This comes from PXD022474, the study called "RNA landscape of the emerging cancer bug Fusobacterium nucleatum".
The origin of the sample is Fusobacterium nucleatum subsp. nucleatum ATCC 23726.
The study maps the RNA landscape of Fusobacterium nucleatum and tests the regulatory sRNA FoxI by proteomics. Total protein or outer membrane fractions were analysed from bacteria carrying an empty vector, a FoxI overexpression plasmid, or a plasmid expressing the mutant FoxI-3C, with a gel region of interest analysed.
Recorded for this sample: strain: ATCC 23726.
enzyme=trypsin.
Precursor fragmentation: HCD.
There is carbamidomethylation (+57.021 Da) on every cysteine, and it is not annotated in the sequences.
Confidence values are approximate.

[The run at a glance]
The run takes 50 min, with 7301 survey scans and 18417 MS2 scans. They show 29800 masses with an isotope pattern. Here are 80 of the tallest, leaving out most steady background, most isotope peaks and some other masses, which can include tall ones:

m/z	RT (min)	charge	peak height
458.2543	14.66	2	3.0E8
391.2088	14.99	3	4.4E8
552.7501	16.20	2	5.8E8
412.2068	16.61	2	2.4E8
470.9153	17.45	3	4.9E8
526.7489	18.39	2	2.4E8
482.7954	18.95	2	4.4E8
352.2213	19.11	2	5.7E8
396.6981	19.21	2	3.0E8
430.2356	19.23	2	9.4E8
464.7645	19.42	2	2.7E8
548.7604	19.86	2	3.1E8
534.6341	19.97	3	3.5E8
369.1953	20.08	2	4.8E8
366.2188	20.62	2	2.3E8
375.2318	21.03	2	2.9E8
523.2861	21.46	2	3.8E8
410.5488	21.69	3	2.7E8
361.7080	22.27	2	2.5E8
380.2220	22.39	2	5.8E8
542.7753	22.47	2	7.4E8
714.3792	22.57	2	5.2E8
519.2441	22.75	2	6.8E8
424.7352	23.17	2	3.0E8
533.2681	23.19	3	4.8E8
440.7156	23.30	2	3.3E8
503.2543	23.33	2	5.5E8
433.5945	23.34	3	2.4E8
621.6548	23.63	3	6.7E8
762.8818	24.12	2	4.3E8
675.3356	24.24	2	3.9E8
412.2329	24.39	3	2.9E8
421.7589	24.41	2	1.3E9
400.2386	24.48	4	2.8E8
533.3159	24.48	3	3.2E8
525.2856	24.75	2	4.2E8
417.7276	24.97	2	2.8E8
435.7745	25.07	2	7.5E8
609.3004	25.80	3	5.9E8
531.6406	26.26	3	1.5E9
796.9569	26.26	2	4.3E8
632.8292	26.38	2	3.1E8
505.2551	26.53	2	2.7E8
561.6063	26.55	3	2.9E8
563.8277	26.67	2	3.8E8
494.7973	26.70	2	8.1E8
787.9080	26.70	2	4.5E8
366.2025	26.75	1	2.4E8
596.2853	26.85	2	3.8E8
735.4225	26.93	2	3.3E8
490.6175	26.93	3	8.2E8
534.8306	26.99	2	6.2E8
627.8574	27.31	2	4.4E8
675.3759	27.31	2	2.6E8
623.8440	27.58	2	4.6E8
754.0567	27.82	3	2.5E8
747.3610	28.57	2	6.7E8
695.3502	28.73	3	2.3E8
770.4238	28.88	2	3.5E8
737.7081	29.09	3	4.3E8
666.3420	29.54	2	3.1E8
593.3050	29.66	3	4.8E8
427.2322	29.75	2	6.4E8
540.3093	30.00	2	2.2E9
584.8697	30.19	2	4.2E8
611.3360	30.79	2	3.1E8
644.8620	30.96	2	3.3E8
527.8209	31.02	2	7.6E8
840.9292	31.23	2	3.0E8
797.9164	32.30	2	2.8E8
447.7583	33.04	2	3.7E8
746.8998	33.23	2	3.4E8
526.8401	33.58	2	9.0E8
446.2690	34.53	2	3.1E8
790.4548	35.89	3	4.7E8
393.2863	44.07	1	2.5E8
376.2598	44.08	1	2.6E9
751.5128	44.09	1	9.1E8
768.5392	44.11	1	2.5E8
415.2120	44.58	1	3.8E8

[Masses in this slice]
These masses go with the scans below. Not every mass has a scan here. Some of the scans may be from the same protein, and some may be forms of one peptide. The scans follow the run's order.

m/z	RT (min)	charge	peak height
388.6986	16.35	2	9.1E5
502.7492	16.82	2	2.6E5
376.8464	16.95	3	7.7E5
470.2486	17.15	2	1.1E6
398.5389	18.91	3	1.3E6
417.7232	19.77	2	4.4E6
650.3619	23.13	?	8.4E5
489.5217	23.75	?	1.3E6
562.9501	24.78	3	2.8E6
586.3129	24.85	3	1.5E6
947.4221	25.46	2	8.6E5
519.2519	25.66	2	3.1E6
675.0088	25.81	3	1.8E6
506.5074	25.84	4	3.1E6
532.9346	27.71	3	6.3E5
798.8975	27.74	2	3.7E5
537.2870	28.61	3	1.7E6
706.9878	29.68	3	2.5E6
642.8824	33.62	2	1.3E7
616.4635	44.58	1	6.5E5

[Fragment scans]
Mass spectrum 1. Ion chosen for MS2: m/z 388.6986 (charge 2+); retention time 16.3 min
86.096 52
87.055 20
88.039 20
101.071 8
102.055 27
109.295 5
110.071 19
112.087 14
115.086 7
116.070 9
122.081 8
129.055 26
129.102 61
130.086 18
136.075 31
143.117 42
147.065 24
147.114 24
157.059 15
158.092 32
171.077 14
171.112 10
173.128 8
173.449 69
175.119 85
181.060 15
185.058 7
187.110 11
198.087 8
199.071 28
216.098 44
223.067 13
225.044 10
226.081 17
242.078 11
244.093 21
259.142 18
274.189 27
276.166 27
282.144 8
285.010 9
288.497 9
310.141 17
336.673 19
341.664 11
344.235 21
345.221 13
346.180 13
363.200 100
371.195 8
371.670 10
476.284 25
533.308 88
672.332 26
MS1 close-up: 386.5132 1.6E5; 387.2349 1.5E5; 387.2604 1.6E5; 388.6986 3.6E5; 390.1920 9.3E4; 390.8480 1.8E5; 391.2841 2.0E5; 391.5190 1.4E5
Identified fragments:
86.096,immonium L/I
87.055,a(1)
102.055,immonium E
112.087,immonium R-NH3
143.117,int GI-CO
158.092,y(1)-NH3
171.112,int GI
175.119,y(1)
216.098,a(2)
226.081,b(2)-H2O
244.093,b(2)
259.142,y(2)-NH3
276.166,y(2)
363.200,y(3)
476.284,y(4)
533.308,y(5)
Call: NEGISTR
Est. probability: 0.95

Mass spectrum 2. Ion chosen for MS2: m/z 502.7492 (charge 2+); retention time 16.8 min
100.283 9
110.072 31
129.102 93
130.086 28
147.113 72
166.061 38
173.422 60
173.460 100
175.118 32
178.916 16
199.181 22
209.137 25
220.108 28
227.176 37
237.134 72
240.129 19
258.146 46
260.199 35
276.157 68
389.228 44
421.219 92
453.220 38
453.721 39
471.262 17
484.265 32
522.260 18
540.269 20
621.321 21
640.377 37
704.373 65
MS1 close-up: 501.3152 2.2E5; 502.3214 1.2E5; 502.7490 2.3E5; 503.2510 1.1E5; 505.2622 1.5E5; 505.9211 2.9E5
Identified fragments:
110.072,immonium H
129.102,y(1)-H2O
130.086,y(1)-NH3
147.113,y(1)
209.137,a(2)
237.134,b(2)
260.199,y(2)
421.219,y(7)-CH4SO²⁺
453.220,y(7)²⁺
453.721,y(7)²⁺ isotope
522.260,y(4)
621.321,y(5)
Call: VHM(ox)VDM(ox)IK
Est. probability: 0.95

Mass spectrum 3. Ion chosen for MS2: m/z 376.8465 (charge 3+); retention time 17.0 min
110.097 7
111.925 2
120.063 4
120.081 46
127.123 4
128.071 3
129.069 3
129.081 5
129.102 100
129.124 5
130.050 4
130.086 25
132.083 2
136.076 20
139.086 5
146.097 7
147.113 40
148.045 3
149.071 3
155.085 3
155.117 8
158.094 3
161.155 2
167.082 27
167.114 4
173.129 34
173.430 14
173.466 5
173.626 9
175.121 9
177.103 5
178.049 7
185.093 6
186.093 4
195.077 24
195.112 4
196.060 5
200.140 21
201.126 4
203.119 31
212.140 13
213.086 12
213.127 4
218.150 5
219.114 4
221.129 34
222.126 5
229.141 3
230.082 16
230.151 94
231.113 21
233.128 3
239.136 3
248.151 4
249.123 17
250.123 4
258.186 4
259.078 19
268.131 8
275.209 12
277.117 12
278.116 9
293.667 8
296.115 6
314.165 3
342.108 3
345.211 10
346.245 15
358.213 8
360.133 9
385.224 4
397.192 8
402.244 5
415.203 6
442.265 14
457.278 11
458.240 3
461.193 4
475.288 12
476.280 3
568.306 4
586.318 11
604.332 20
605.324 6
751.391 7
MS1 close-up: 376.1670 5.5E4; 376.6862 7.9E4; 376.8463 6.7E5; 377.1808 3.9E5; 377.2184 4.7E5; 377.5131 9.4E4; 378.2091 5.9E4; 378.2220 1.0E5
Identified fragments:
120.081,immonium F
129.102,y(1)-H2O
130.086,y(1)-NH3
147.113,y(1)
173.626,y(3)²⁺
213.086,b(2)-CH4SO
229.141,y(4)-H2O²⁺
259.078,b(2)-H2O
275.209,y(2)
293.667,y(5)-H2O²⁺
346.245,y(3)
457.278,y(4)-H2O
475.288,y(4)
586.318,y(5)-H2O
604.332,y(5)
Call: EM(ox)TFEEAKK
Est. probability: 0.99

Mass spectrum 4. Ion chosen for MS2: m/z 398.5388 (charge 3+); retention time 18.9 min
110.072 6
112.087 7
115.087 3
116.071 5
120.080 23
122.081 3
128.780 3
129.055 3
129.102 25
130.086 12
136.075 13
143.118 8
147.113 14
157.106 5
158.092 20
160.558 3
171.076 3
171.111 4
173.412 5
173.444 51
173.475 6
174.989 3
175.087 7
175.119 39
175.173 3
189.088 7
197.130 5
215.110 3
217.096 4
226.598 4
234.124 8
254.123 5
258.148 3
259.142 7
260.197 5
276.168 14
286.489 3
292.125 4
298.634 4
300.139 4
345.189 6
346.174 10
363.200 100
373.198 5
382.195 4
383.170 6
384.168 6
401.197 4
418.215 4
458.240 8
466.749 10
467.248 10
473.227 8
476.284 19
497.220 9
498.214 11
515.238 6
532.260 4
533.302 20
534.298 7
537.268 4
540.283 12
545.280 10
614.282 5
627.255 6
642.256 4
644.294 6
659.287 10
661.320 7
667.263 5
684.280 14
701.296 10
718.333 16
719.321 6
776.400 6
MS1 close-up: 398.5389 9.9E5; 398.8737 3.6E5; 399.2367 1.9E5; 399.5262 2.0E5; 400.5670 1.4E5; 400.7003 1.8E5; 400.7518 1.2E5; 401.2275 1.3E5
Relative to scan 1, the neutral mass is about 417.21 Da heavier. Shared peaks include scan 1's y(1), y(2), y(3), y(4) and y(5).
Identified fragments:
112.087,immonium R-NH3
120.080,immonium F
143.118,int GI-CO
158.092,y(1)-NH3
171.076,int ST-H2O
171.111,int GI
175.119,y(1)
189.088,int ST
234.124,a(2)
258.148,y(5)-H2O²⁺
259.142,y(2)-NH3
276.168,y(2)
345.189,y(3)-H2O
346.174,y(3)-NH3
363.200,y(3)
401.197,b(3)-NH3
418.215,b(3)
458.240,y(8)-NH3²⁺
466.749,y(8)²⁺
467.248,y(8)²⁺ isotope
476.284,y(4)
515.238,b(4)-NH3
532.260,b(4)
533.302,y(5)
540.283,y(9)²⁺
701.296,b(6)-NH3
718.333,b(6)
776.400,y(7)
Call: NFRNEGISTR
Est. probability: 0.99

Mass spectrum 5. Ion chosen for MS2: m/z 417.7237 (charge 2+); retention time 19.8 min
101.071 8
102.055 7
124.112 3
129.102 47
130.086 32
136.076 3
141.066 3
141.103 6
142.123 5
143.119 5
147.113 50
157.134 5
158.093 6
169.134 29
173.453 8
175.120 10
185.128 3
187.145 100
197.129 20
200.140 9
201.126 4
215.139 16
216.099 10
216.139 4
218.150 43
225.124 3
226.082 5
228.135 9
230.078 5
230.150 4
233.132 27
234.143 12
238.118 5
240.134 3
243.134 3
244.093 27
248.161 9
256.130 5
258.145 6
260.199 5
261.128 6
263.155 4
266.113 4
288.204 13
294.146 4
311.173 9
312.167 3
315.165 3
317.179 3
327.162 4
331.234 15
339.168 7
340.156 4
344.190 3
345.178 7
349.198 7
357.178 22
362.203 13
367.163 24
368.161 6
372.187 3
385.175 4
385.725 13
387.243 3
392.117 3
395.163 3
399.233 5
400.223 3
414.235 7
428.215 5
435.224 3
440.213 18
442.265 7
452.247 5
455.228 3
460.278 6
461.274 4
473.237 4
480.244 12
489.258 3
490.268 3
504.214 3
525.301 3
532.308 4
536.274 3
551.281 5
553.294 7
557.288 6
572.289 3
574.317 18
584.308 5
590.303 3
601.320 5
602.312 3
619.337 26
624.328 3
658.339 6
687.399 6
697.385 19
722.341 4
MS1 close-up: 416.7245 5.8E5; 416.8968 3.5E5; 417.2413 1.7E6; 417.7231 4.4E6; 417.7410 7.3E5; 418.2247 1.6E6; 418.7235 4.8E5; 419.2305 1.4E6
Identified fragments:
102.055,immonium E
129.102,y(1)-H2O
130.086,y(1)-NH3
147.113,y(1)
197.129,b(2)-CH4SO
200.140,y(2)-H2O
201.126,y(2)-NH3
218.150,y(2)
233.132,a(2)
261.128,b(2)
311.173,b(3)-CH4SO
331.234,y(3)
339.168,int LNE-H2O
357.178,int LNE
385.725,precursor-CH4SO²⁺
428.215,int NEIA
440.213,b(4)-CH4SO
442.265,y(4)-H2O
460.278,y(4)
504.214,b(4)
557.288,y(5)-NH3
574.317,y(5)
687.399,y(6)
Call: M(ox)LNEIAK
Est. probability: 0.99

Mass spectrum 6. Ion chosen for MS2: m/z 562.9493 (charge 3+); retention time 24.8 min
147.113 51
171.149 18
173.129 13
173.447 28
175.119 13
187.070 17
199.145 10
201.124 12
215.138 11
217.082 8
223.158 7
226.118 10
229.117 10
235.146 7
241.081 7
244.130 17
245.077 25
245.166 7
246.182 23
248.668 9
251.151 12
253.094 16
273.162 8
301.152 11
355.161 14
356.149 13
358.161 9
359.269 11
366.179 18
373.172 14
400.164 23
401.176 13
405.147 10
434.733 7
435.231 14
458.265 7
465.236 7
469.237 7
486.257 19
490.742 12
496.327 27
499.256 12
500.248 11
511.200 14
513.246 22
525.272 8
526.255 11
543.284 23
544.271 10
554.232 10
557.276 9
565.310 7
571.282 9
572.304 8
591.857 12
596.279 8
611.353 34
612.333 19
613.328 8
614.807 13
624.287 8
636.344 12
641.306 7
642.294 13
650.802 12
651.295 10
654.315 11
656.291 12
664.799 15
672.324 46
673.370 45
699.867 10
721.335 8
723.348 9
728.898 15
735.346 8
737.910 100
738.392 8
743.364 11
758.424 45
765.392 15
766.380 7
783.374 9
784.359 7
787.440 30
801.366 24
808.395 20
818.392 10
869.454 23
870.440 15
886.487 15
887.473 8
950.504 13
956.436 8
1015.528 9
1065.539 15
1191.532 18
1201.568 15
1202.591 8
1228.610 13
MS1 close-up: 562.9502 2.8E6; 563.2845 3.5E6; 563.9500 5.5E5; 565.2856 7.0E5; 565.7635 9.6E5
Identified fragments:
147.113,y(1)
226.118,b(2)-H2O
244.130,b(2)
246.182,y(2)
248.668,y(4)²⁺
355.161,b(3)-H2O
356.149,b(3)-NH3
358.161,int DEL
359.269,y(3)
366.179,int DHI
373.172,b(3)
400.164,int FDH
434.733,y(7)-H2O²⁺
435.231,y(7)-NH3²⁺
458.265,a(4)
469.237,b(4)-NH3
486.257,b(4)
496.327,y(4)
499.256,y(8)-H2O²⁺
513.246,int FDHI
525.272,b(5)-H2O
526.255,b(5)-NH3
543.284,b(5)
557.276,precursor-NH3³⁺
611.353,y(5)
654.315,b(6)-H2O
664.799,b(11)²⁺
672.324,b(6)
721.335,b(12)²⁺
758.424,y(6)
801.366,b(7)
869.454,y(7)-NH3
886.487,y(7)
1015.528,y(8)
1191.532,b(10)
Call: KDELGEEQFDHIVK
Est. probability: 0.50
Other candidates: KDEIGEEQFDHIVK [0.50]
The I/L forms fit the peaks equally well.

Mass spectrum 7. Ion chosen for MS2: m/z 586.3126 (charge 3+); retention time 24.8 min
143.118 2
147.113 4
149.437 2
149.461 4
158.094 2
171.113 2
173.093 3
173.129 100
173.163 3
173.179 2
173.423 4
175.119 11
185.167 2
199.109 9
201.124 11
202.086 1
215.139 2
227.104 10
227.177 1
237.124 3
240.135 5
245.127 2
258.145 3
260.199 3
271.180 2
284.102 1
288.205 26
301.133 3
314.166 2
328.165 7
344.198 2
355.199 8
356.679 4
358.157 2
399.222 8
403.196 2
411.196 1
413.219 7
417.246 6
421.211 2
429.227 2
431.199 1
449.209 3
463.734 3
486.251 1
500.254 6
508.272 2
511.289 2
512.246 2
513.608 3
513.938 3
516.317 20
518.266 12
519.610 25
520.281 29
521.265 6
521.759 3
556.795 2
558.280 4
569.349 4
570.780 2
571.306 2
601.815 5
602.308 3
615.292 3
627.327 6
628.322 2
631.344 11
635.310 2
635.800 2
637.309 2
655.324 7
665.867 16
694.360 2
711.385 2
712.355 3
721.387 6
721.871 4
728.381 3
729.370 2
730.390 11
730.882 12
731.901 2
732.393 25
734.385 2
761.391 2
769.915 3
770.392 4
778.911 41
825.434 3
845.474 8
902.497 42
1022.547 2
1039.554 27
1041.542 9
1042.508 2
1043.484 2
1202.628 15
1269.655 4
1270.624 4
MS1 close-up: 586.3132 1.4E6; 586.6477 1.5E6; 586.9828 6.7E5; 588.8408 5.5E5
Identified fragments:
143.118,int GL-CO
158.094,y(1)-NH3
171.113,int GL
173.129,a(2)
175.119,y(1)
199.109,int PE-CO
201.124,b(2)
215.139,int LT
227.104,int PE
240.135,int EK-H2O
258.145,int EK
271.180,y(2)-NH3
288.205,y(2)
301.133,int YH
355.199,int PEK
417.246,y(3)
421.211,int EKY
429.227,int KYH
486.251,int KYHG
516.317,y(4)
518.266,int PEKY
519.610,y(13)³⁺
520.281,y(9)²⁺
601.815,y(10)²⁺
631.344,y(5)
655.324,int PEKYH
665.867,y(11)²⁺
721.387,y(12)-H2O²⁺
721.871,y(12)-NH3²⁺
730.390,y(12)²⁺
732.393,y(6)
769.915,y(13)-H2O²⁺
770.392,y(13)-NH3²⁺
778.911,y(13)²⁺
845.474,y(7)
902.497,y(8)
1039.554,y(9)
1202.628,y(10)
Call: SLPEKYHGLTDVEIR
Est. probability: 0.99

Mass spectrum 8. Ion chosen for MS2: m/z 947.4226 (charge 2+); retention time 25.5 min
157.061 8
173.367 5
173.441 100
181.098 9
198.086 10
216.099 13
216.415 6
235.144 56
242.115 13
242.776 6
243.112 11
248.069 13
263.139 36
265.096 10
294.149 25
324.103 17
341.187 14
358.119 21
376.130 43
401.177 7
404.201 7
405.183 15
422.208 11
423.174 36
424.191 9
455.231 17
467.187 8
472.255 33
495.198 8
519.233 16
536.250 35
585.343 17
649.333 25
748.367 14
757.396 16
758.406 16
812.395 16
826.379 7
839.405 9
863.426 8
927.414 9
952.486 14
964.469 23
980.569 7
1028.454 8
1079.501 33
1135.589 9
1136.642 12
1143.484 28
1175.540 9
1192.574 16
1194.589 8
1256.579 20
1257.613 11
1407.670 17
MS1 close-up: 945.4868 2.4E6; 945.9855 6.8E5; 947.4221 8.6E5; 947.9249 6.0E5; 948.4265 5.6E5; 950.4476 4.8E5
Identified fragments:
235.144,a(2)
263.139,b(2)
294.149,y(2)
358.119,int CSQ-H2O
376.130,int CSQ
405.183,y(3)-NH3
422.208,y(3)
423.174,b(3)
519.233,y(4)-NH3
536.250,y(4)
649.333,y(5)
812.395,y(6)
863.426,y(7)-CH4SO
927.414,y(7)
964.469,y(8)-CH4SO
1028.454,y(8)
1079.501,y(9)-CH4SO
1143.484,y(9)
1192.574,y(10)-CH4SO
1256.579,y(10)
1407.670,y(12)-CH4SO
Call: VYCSQIDTDYINQM(ox)K
Est. probability: 0.99

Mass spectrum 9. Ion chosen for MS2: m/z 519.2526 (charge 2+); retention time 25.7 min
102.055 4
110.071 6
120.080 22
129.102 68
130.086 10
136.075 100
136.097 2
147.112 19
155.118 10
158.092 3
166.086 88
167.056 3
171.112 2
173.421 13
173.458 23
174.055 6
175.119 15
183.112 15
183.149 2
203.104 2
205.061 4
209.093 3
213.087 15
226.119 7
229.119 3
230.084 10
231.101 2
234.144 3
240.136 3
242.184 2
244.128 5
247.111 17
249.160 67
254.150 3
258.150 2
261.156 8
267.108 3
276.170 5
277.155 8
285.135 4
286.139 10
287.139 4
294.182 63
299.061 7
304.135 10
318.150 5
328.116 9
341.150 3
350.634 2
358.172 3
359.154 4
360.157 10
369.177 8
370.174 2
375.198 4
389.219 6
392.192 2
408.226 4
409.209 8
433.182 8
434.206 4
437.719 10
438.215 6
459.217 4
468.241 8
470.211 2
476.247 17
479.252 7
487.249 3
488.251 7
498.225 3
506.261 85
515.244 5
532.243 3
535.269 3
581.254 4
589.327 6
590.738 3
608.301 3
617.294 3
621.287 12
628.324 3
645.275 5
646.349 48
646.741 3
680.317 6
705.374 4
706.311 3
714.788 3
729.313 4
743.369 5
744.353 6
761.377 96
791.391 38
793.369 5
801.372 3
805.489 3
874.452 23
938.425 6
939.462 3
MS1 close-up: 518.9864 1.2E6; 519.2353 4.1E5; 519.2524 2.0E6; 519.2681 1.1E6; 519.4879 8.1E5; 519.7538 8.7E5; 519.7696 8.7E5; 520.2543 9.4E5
Identified fragments:
120.080,immonium F
129.102,y(1)-H2O
130.086,y(1)-NH3
147.112,y(1)
183.112,b(2)-CH4SO
240.136,b(3)-CH4SO
247.111,b(2)
276.170,y(2)-H2O
277.155,y(2)-NH3
286.139,int GID
294.182,y(2)
304.135,b(3)
318.150,int M(ox)GI
328.116,int DPD
360.157,int PDF
409.209,y(3)
487.249,precursor-CH4SO²⁺
488.251,y(4)-H2O
506.261,y(4)
532.243,b(5)
621.287,y(5)
791.391,y(7)
938.425,y(8)
Call: VM(ox)GIDPDFK
Est. probability: 0.99
Probably mixed in: YLDGLTAER, charge 2, m/z 519.27; its peaks: y(1) 175.119, y(3) 375.198, y(4) 476.247, y(5) 589.327, y(6) 646.349, y(7) 761.377

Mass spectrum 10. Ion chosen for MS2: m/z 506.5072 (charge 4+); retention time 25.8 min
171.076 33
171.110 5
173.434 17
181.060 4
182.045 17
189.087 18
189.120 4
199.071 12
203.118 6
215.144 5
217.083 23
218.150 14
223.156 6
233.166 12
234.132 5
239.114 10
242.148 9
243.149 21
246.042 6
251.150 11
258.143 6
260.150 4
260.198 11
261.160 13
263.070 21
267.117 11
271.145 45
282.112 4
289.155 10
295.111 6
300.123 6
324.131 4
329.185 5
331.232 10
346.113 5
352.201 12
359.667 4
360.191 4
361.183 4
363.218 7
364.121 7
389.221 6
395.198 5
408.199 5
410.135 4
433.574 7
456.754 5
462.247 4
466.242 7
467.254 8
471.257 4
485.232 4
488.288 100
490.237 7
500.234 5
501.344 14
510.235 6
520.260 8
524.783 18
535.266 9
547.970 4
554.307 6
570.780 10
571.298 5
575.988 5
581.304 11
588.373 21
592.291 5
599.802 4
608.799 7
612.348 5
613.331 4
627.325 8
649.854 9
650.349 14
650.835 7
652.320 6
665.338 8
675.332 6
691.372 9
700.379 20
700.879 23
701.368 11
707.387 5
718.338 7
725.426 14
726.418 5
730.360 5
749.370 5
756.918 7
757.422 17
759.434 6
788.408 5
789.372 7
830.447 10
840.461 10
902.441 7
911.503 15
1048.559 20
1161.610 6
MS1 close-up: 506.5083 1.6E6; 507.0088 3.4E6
Identified fragments:
189.087,a(2)
199.071,b(2)-H2O
217.083,b(2)
260.198,y(2)
300.123,b(3)-CH4SO
324.131,int HAD
329.185,int SGLA
331.232,y(3)
346.113,b(3)-H2O
352.201,int LTH
363.218,y(7)²⁺
364.121,b(3)
395.198,b(10)³⁺
408.199,int M(ox)FL
433.574,y(12)³⁺
467.254,y(13)³⁺
501.344,y(5)
524.783,y(10)²⁺
588.373,y(6)
592.291,b(10)²⁺
649.854,y(12)²⁺
691.372,y(13)-H2O²⁺
700.379,y(13)²⁺
700.879,y(13)²⁺ isotope
718.338,b(12)²⁺
725.426,y(7)
756.918,y(14)²⁺
830.447,y(15)²⁺
840.461,y(8)
911.503,y(9)
1048.559,y(10)
Call: TDM(ox)FLTHLHADHSGLALK
Est. probability: 0.99

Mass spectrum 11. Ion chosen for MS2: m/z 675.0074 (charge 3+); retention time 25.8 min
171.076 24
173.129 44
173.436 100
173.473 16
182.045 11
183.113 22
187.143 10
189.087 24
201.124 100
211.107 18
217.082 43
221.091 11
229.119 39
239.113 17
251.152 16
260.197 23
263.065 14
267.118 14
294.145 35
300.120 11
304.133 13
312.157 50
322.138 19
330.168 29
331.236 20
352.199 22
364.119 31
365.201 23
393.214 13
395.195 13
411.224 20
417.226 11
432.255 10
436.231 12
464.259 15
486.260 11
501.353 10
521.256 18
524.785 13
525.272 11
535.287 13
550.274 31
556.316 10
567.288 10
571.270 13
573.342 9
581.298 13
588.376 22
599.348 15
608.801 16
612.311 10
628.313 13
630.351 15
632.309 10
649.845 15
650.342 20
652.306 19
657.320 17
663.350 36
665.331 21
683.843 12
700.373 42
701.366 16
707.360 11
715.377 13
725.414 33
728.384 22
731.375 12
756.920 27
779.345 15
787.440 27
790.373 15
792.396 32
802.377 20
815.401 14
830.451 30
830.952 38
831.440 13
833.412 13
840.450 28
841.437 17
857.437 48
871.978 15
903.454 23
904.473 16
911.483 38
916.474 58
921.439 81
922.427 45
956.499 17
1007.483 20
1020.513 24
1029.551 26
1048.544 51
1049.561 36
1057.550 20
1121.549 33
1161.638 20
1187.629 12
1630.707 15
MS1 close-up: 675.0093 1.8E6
Same neutral mass as scan 10, in a different charge state and at about the same time. Shared peaks include scan 10's y(8), y(9), y(10), y(10)²⁺, y(12)²⁺, y(13)²⁺, y(14)²⁺ and y(15)²⁺.
Identified fragments:
189.087,a(2)
217.082,b(2)
260.197,y(2)
300.120,b(3)-CH4SO
331.236,y(3)
364.119,b(3)
524.785,y(10)²⁺
588.376,y(6)
649.845,y(12)²⁺
650.342,y(12)²⁺ isotope
700.373,y(13)²⁺
756.920,y(14)²⁺
830.451,y(15)²⁺
830.952,y(15)²⁺ isotope
840.450,y(8)
911.483,y(9)
1048.544,y(10)
1161.638,y(11)
Call: TDM(ox)FLTHLHADHSGLALK
Est. probability: 0.99
Probably mixed in: EVTVEEINAAM(ox)K, charge 2, m/z 675.33; its peaks: b(2) 229.119, b(3) 330.168, y(6) 663.350, y(7) 792.396, y(8) 921.439, y(10) 1121.549

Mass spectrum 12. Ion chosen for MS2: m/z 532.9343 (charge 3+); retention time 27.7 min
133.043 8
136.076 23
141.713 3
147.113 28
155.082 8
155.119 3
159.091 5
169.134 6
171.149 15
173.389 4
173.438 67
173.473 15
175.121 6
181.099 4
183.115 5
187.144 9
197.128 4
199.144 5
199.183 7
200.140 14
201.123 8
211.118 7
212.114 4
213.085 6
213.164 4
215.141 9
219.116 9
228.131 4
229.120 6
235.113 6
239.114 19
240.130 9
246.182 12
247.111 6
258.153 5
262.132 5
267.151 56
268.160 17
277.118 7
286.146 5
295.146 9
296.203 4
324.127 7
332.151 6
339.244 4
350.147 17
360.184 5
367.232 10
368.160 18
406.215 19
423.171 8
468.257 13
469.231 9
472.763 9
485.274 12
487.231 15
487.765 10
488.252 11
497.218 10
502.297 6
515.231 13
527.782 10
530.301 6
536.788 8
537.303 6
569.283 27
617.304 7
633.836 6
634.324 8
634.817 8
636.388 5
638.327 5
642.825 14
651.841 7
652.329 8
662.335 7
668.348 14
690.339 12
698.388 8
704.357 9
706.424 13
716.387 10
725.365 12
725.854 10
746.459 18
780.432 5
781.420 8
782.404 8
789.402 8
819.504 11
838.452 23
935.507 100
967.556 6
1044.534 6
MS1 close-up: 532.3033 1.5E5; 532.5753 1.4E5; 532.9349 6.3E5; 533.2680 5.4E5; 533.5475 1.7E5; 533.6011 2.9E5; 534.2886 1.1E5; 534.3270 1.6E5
Identified fragments:
133.043,immonium C(cam)
136.076,immonium Y
147.113,y(1)
246.182,y(2)
267.151,a(2)
295.146,b(2)
350.147,int ETH-H2O
368.160,int ETH
406.215,y(3)
423.171,int VYC
468.257,y(8)²⁺
515.231,int FETH
530.301,int PGLVY
536.788,y(9)²⁺
569.283,y(4)
642.825,y(11)-H2O²⁺
651.841,y(11)²⁺
668.348,y(5)
725.365,y(12)²⁺
725.854,b(12)²⁺
781.420,y(6)
838.452,y(7)
935.507,y(8)
Call: FFETHPGLVYCVK
Est. probability: 0.99

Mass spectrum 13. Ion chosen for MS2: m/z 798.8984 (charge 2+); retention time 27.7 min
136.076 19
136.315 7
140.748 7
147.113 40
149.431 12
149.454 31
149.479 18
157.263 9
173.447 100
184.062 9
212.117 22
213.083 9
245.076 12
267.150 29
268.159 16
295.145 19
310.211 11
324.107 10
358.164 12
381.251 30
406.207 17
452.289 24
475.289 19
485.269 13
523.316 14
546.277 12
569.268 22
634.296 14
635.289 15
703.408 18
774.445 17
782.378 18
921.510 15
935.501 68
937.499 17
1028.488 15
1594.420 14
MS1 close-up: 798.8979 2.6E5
The same neutral mass as scan 12, in a different charge state and at about the same time. Recurring here: that scan's b(2), y(1), y(3) and y(8).
Identified fragments:
136.076,immonium Y
147.113,y(1)
267.150,a(2)
295.145,b(2)
406.207,y(3)
569.268,y(4)
935.501,y(8)
Call: FFETHPGLVYCVK
Est. probability: 0.90

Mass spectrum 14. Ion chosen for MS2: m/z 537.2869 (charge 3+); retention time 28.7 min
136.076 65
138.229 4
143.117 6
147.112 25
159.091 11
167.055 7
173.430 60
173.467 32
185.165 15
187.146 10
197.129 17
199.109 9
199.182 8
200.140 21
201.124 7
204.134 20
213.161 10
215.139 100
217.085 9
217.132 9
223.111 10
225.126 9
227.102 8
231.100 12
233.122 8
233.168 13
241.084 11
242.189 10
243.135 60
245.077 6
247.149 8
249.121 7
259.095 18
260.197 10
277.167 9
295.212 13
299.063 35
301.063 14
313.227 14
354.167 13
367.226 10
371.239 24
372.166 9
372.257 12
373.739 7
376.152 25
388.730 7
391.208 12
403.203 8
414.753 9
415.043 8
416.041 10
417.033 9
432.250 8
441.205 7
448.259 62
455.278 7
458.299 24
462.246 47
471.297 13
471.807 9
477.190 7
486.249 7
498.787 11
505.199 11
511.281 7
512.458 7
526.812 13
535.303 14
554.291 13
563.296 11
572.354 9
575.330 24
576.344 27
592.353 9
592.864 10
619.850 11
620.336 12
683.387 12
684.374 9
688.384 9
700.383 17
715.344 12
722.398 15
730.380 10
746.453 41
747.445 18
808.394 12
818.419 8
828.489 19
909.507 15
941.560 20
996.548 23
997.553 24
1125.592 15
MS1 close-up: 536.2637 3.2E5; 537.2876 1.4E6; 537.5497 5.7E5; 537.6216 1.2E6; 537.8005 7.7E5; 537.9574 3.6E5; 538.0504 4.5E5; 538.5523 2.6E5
Identified fragments:
136.076,immonium Y
147.112,y(1)
204.134,y(2)
215.139,a(2)
225.126,b(2)-H2O
243.135,b(2)
354.167,b(3)-H2O
448.259,y(4)
498.787,y(9)²⁺
554.291,y(10)-H2O²⁺
563.296,y(10)²⁺
576.344,y(5)
619.850,y(11)²⁺
684.374,y(12)²⁺
746.453,y(7)
909.507,y(8)
996.548,y(9)
997.553,y(9) isotope
1125.592,y(10)
Call: IEELESYGIKPFGK
Est. probability: 0.99

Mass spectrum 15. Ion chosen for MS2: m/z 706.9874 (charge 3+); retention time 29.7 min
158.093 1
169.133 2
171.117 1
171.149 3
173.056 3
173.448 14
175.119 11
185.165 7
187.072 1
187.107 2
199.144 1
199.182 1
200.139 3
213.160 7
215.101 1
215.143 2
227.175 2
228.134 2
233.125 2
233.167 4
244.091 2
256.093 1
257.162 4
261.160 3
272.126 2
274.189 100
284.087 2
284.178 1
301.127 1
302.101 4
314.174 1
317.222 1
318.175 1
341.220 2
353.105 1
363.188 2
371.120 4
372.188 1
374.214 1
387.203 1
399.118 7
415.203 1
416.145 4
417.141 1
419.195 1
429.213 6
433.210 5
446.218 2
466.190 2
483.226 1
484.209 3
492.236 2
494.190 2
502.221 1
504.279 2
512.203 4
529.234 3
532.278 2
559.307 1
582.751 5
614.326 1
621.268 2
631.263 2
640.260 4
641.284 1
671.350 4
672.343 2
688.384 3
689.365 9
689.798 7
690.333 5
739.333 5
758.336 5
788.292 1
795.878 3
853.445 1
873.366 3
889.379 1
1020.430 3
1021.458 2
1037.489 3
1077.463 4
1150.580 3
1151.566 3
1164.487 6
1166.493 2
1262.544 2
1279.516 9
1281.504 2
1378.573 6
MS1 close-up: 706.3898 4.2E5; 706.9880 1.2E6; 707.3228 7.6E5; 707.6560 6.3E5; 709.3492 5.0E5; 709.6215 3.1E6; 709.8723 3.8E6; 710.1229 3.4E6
Identified fragments:
173.056,b(2)
284.087,b(3)-H2O
302.101,b(3)
314.174,int VVD
341.220,int NIL
363.188,y(3)
399.118,b(4)-NH3
416.145,b(4)
492.236,y(4)
512.203,b(5)-NH3
529.234,b(5)
582.751,y(10)²⁺
621.268,y(5)
631.263,y(11)-H2O²⁺
640.260,y(11)²⁺
689.798,y(12)²⁺
739.333,y(13)²⁺
758.336,y(6)
795.878,y(14)²⁺
873.366,y(7)
1020.430,y(8)
1077.463,y(9)
1164.487,y(10)
1279.516,y(11)
1378.573,y(12)
Call: N(deam)GENILVVDSGFDHEESEK
Est. probability: 0.95

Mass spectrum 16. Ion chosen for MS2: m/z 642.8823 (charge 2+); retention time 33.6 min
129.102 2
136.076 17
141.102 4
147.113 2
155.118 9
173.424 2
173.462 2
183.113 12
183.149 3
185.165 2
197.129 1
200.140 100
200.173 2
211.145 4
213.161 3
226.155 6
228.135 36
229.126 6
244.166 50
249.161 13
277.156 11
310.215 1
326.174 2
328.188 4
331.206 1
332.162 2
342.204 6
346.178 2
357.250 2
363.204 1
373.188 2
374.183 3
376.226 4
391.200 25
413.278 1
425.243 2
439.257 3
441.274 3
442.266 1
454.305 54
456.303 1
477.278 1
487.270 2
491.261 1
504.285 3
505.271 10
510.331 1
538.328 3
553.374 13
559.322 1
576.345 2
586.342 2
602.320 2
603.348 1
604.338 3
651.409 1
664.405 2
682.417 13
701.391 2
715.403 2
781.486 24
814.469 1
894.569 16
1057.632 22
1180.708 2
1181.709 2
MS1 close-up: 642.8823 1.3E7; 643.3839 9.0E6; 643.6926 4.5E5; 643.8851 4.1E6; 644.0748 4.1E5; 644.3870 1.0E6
Identified fragments:
129.102,y(1)-H2O
136.076,immonium Y
147.113,y(1)
183.149,int PL-CO
185.165,int LV-CO
197.129,int VP
200.140,a(2)
211.145,int PL
213.161,int LV
226.155,y(2)-H2O
228.135,b(2)
244.166,y(2)
249.161,int IY-CO
277.156,int IY
310.215,int VPL
326.174,int EVP
328.188,int VEV
342.204,int LVE
357.250,y(3)
363.204,a(3)
373.188,b(3)-H2O
376.226,int YLV
391.200,b(3)
425.243,int VEVP
439.257,int EVPL
441.274,int LVEV
454.305,y(4)
504.285,b(4)
505.271,int YLVE
553.374,y(5)
603.348,b(5)
664.405,y(6)-H2O
682.417,y(6)
781.486,y(7)
894.569,y(8)
1057.632,y(9)
Call: NIYLVEVPLPK
Est. probability: 0.99

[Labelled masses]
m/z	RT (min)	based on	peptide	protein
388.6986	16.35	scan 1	NEGISTR	lysS
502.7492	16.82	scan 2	VHM(ox)VDM(ox)IK	lysS
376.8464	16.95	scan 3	EM(ox)TFEEAKK	lysS
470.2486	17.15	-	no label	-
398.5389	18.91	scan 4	NFRNEGISTR	lysS
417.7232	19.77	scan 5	M(ox)LNEIAK	Metallo-beta-lactamase domain protein (D5REV3)
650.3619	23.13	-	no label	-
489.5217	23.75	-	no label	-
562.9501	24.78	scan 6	KDELGEEQFDHIVK (I or L uncertain)	lysS
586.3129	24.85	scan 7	SLPEKYHGLTDVEIR	lysS
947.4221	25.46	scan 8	VYCSQIDTDYINQM(ox)K	Metallo-beta-lactamase domain protein (D5REV3)
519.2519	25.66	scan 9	VM(ox)GIDPDFK	Metallo-beta-lactamase domain protein (D5REV3)
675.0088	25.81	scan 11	TDM(ox)FLTHLHADHSGLALK	Metallo-beta-lactamase domain protein (D5REV3)
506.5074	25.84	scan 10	TDM(ox)FLTHLHADHSGLALK	Metallo-beta-lactamase domain protein (D5REV3)
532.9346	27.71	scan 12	FFETHPGLVYCVK	Metallo-beta-lactamase domain protein (D5REV3)
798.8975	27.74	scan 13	FFETHPGLVYCVK	Metallo-beta-lactamase domain protein (D5REV3)
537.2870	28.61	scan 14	IEELESYGIKPFGK	lysS
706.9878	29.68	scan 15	N(deam)GENILVVDSGFDHEESEK	Metallo-beta-lactamase domain protein (D5REV3)
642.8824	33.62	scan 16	NIYLVEVPLPK	Metallo-beta-lactamase domain protein (D5REV3)
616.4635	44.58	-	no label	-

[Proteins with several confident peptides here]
- Scans 1, 2, 3, 4, 6, 7 and 14: 7 peptides of Lysine--tRNA ligase (lysS, Q8RG52). These scans cover residues 21-34, 89-102, 140-154, 249-258, 314-321 and 331-339 of its 493 residues.
- Scans 5, 8, 9, 10, 11, 12, 13, 15 and 16: 7 peptides of Metallo-beta-lactamase domain protein (HMPREF0397_1738, D5REV3). These scans cover residues 1-18, 31-49, 65-82, 91-105 and 119-140 of its 326 residues.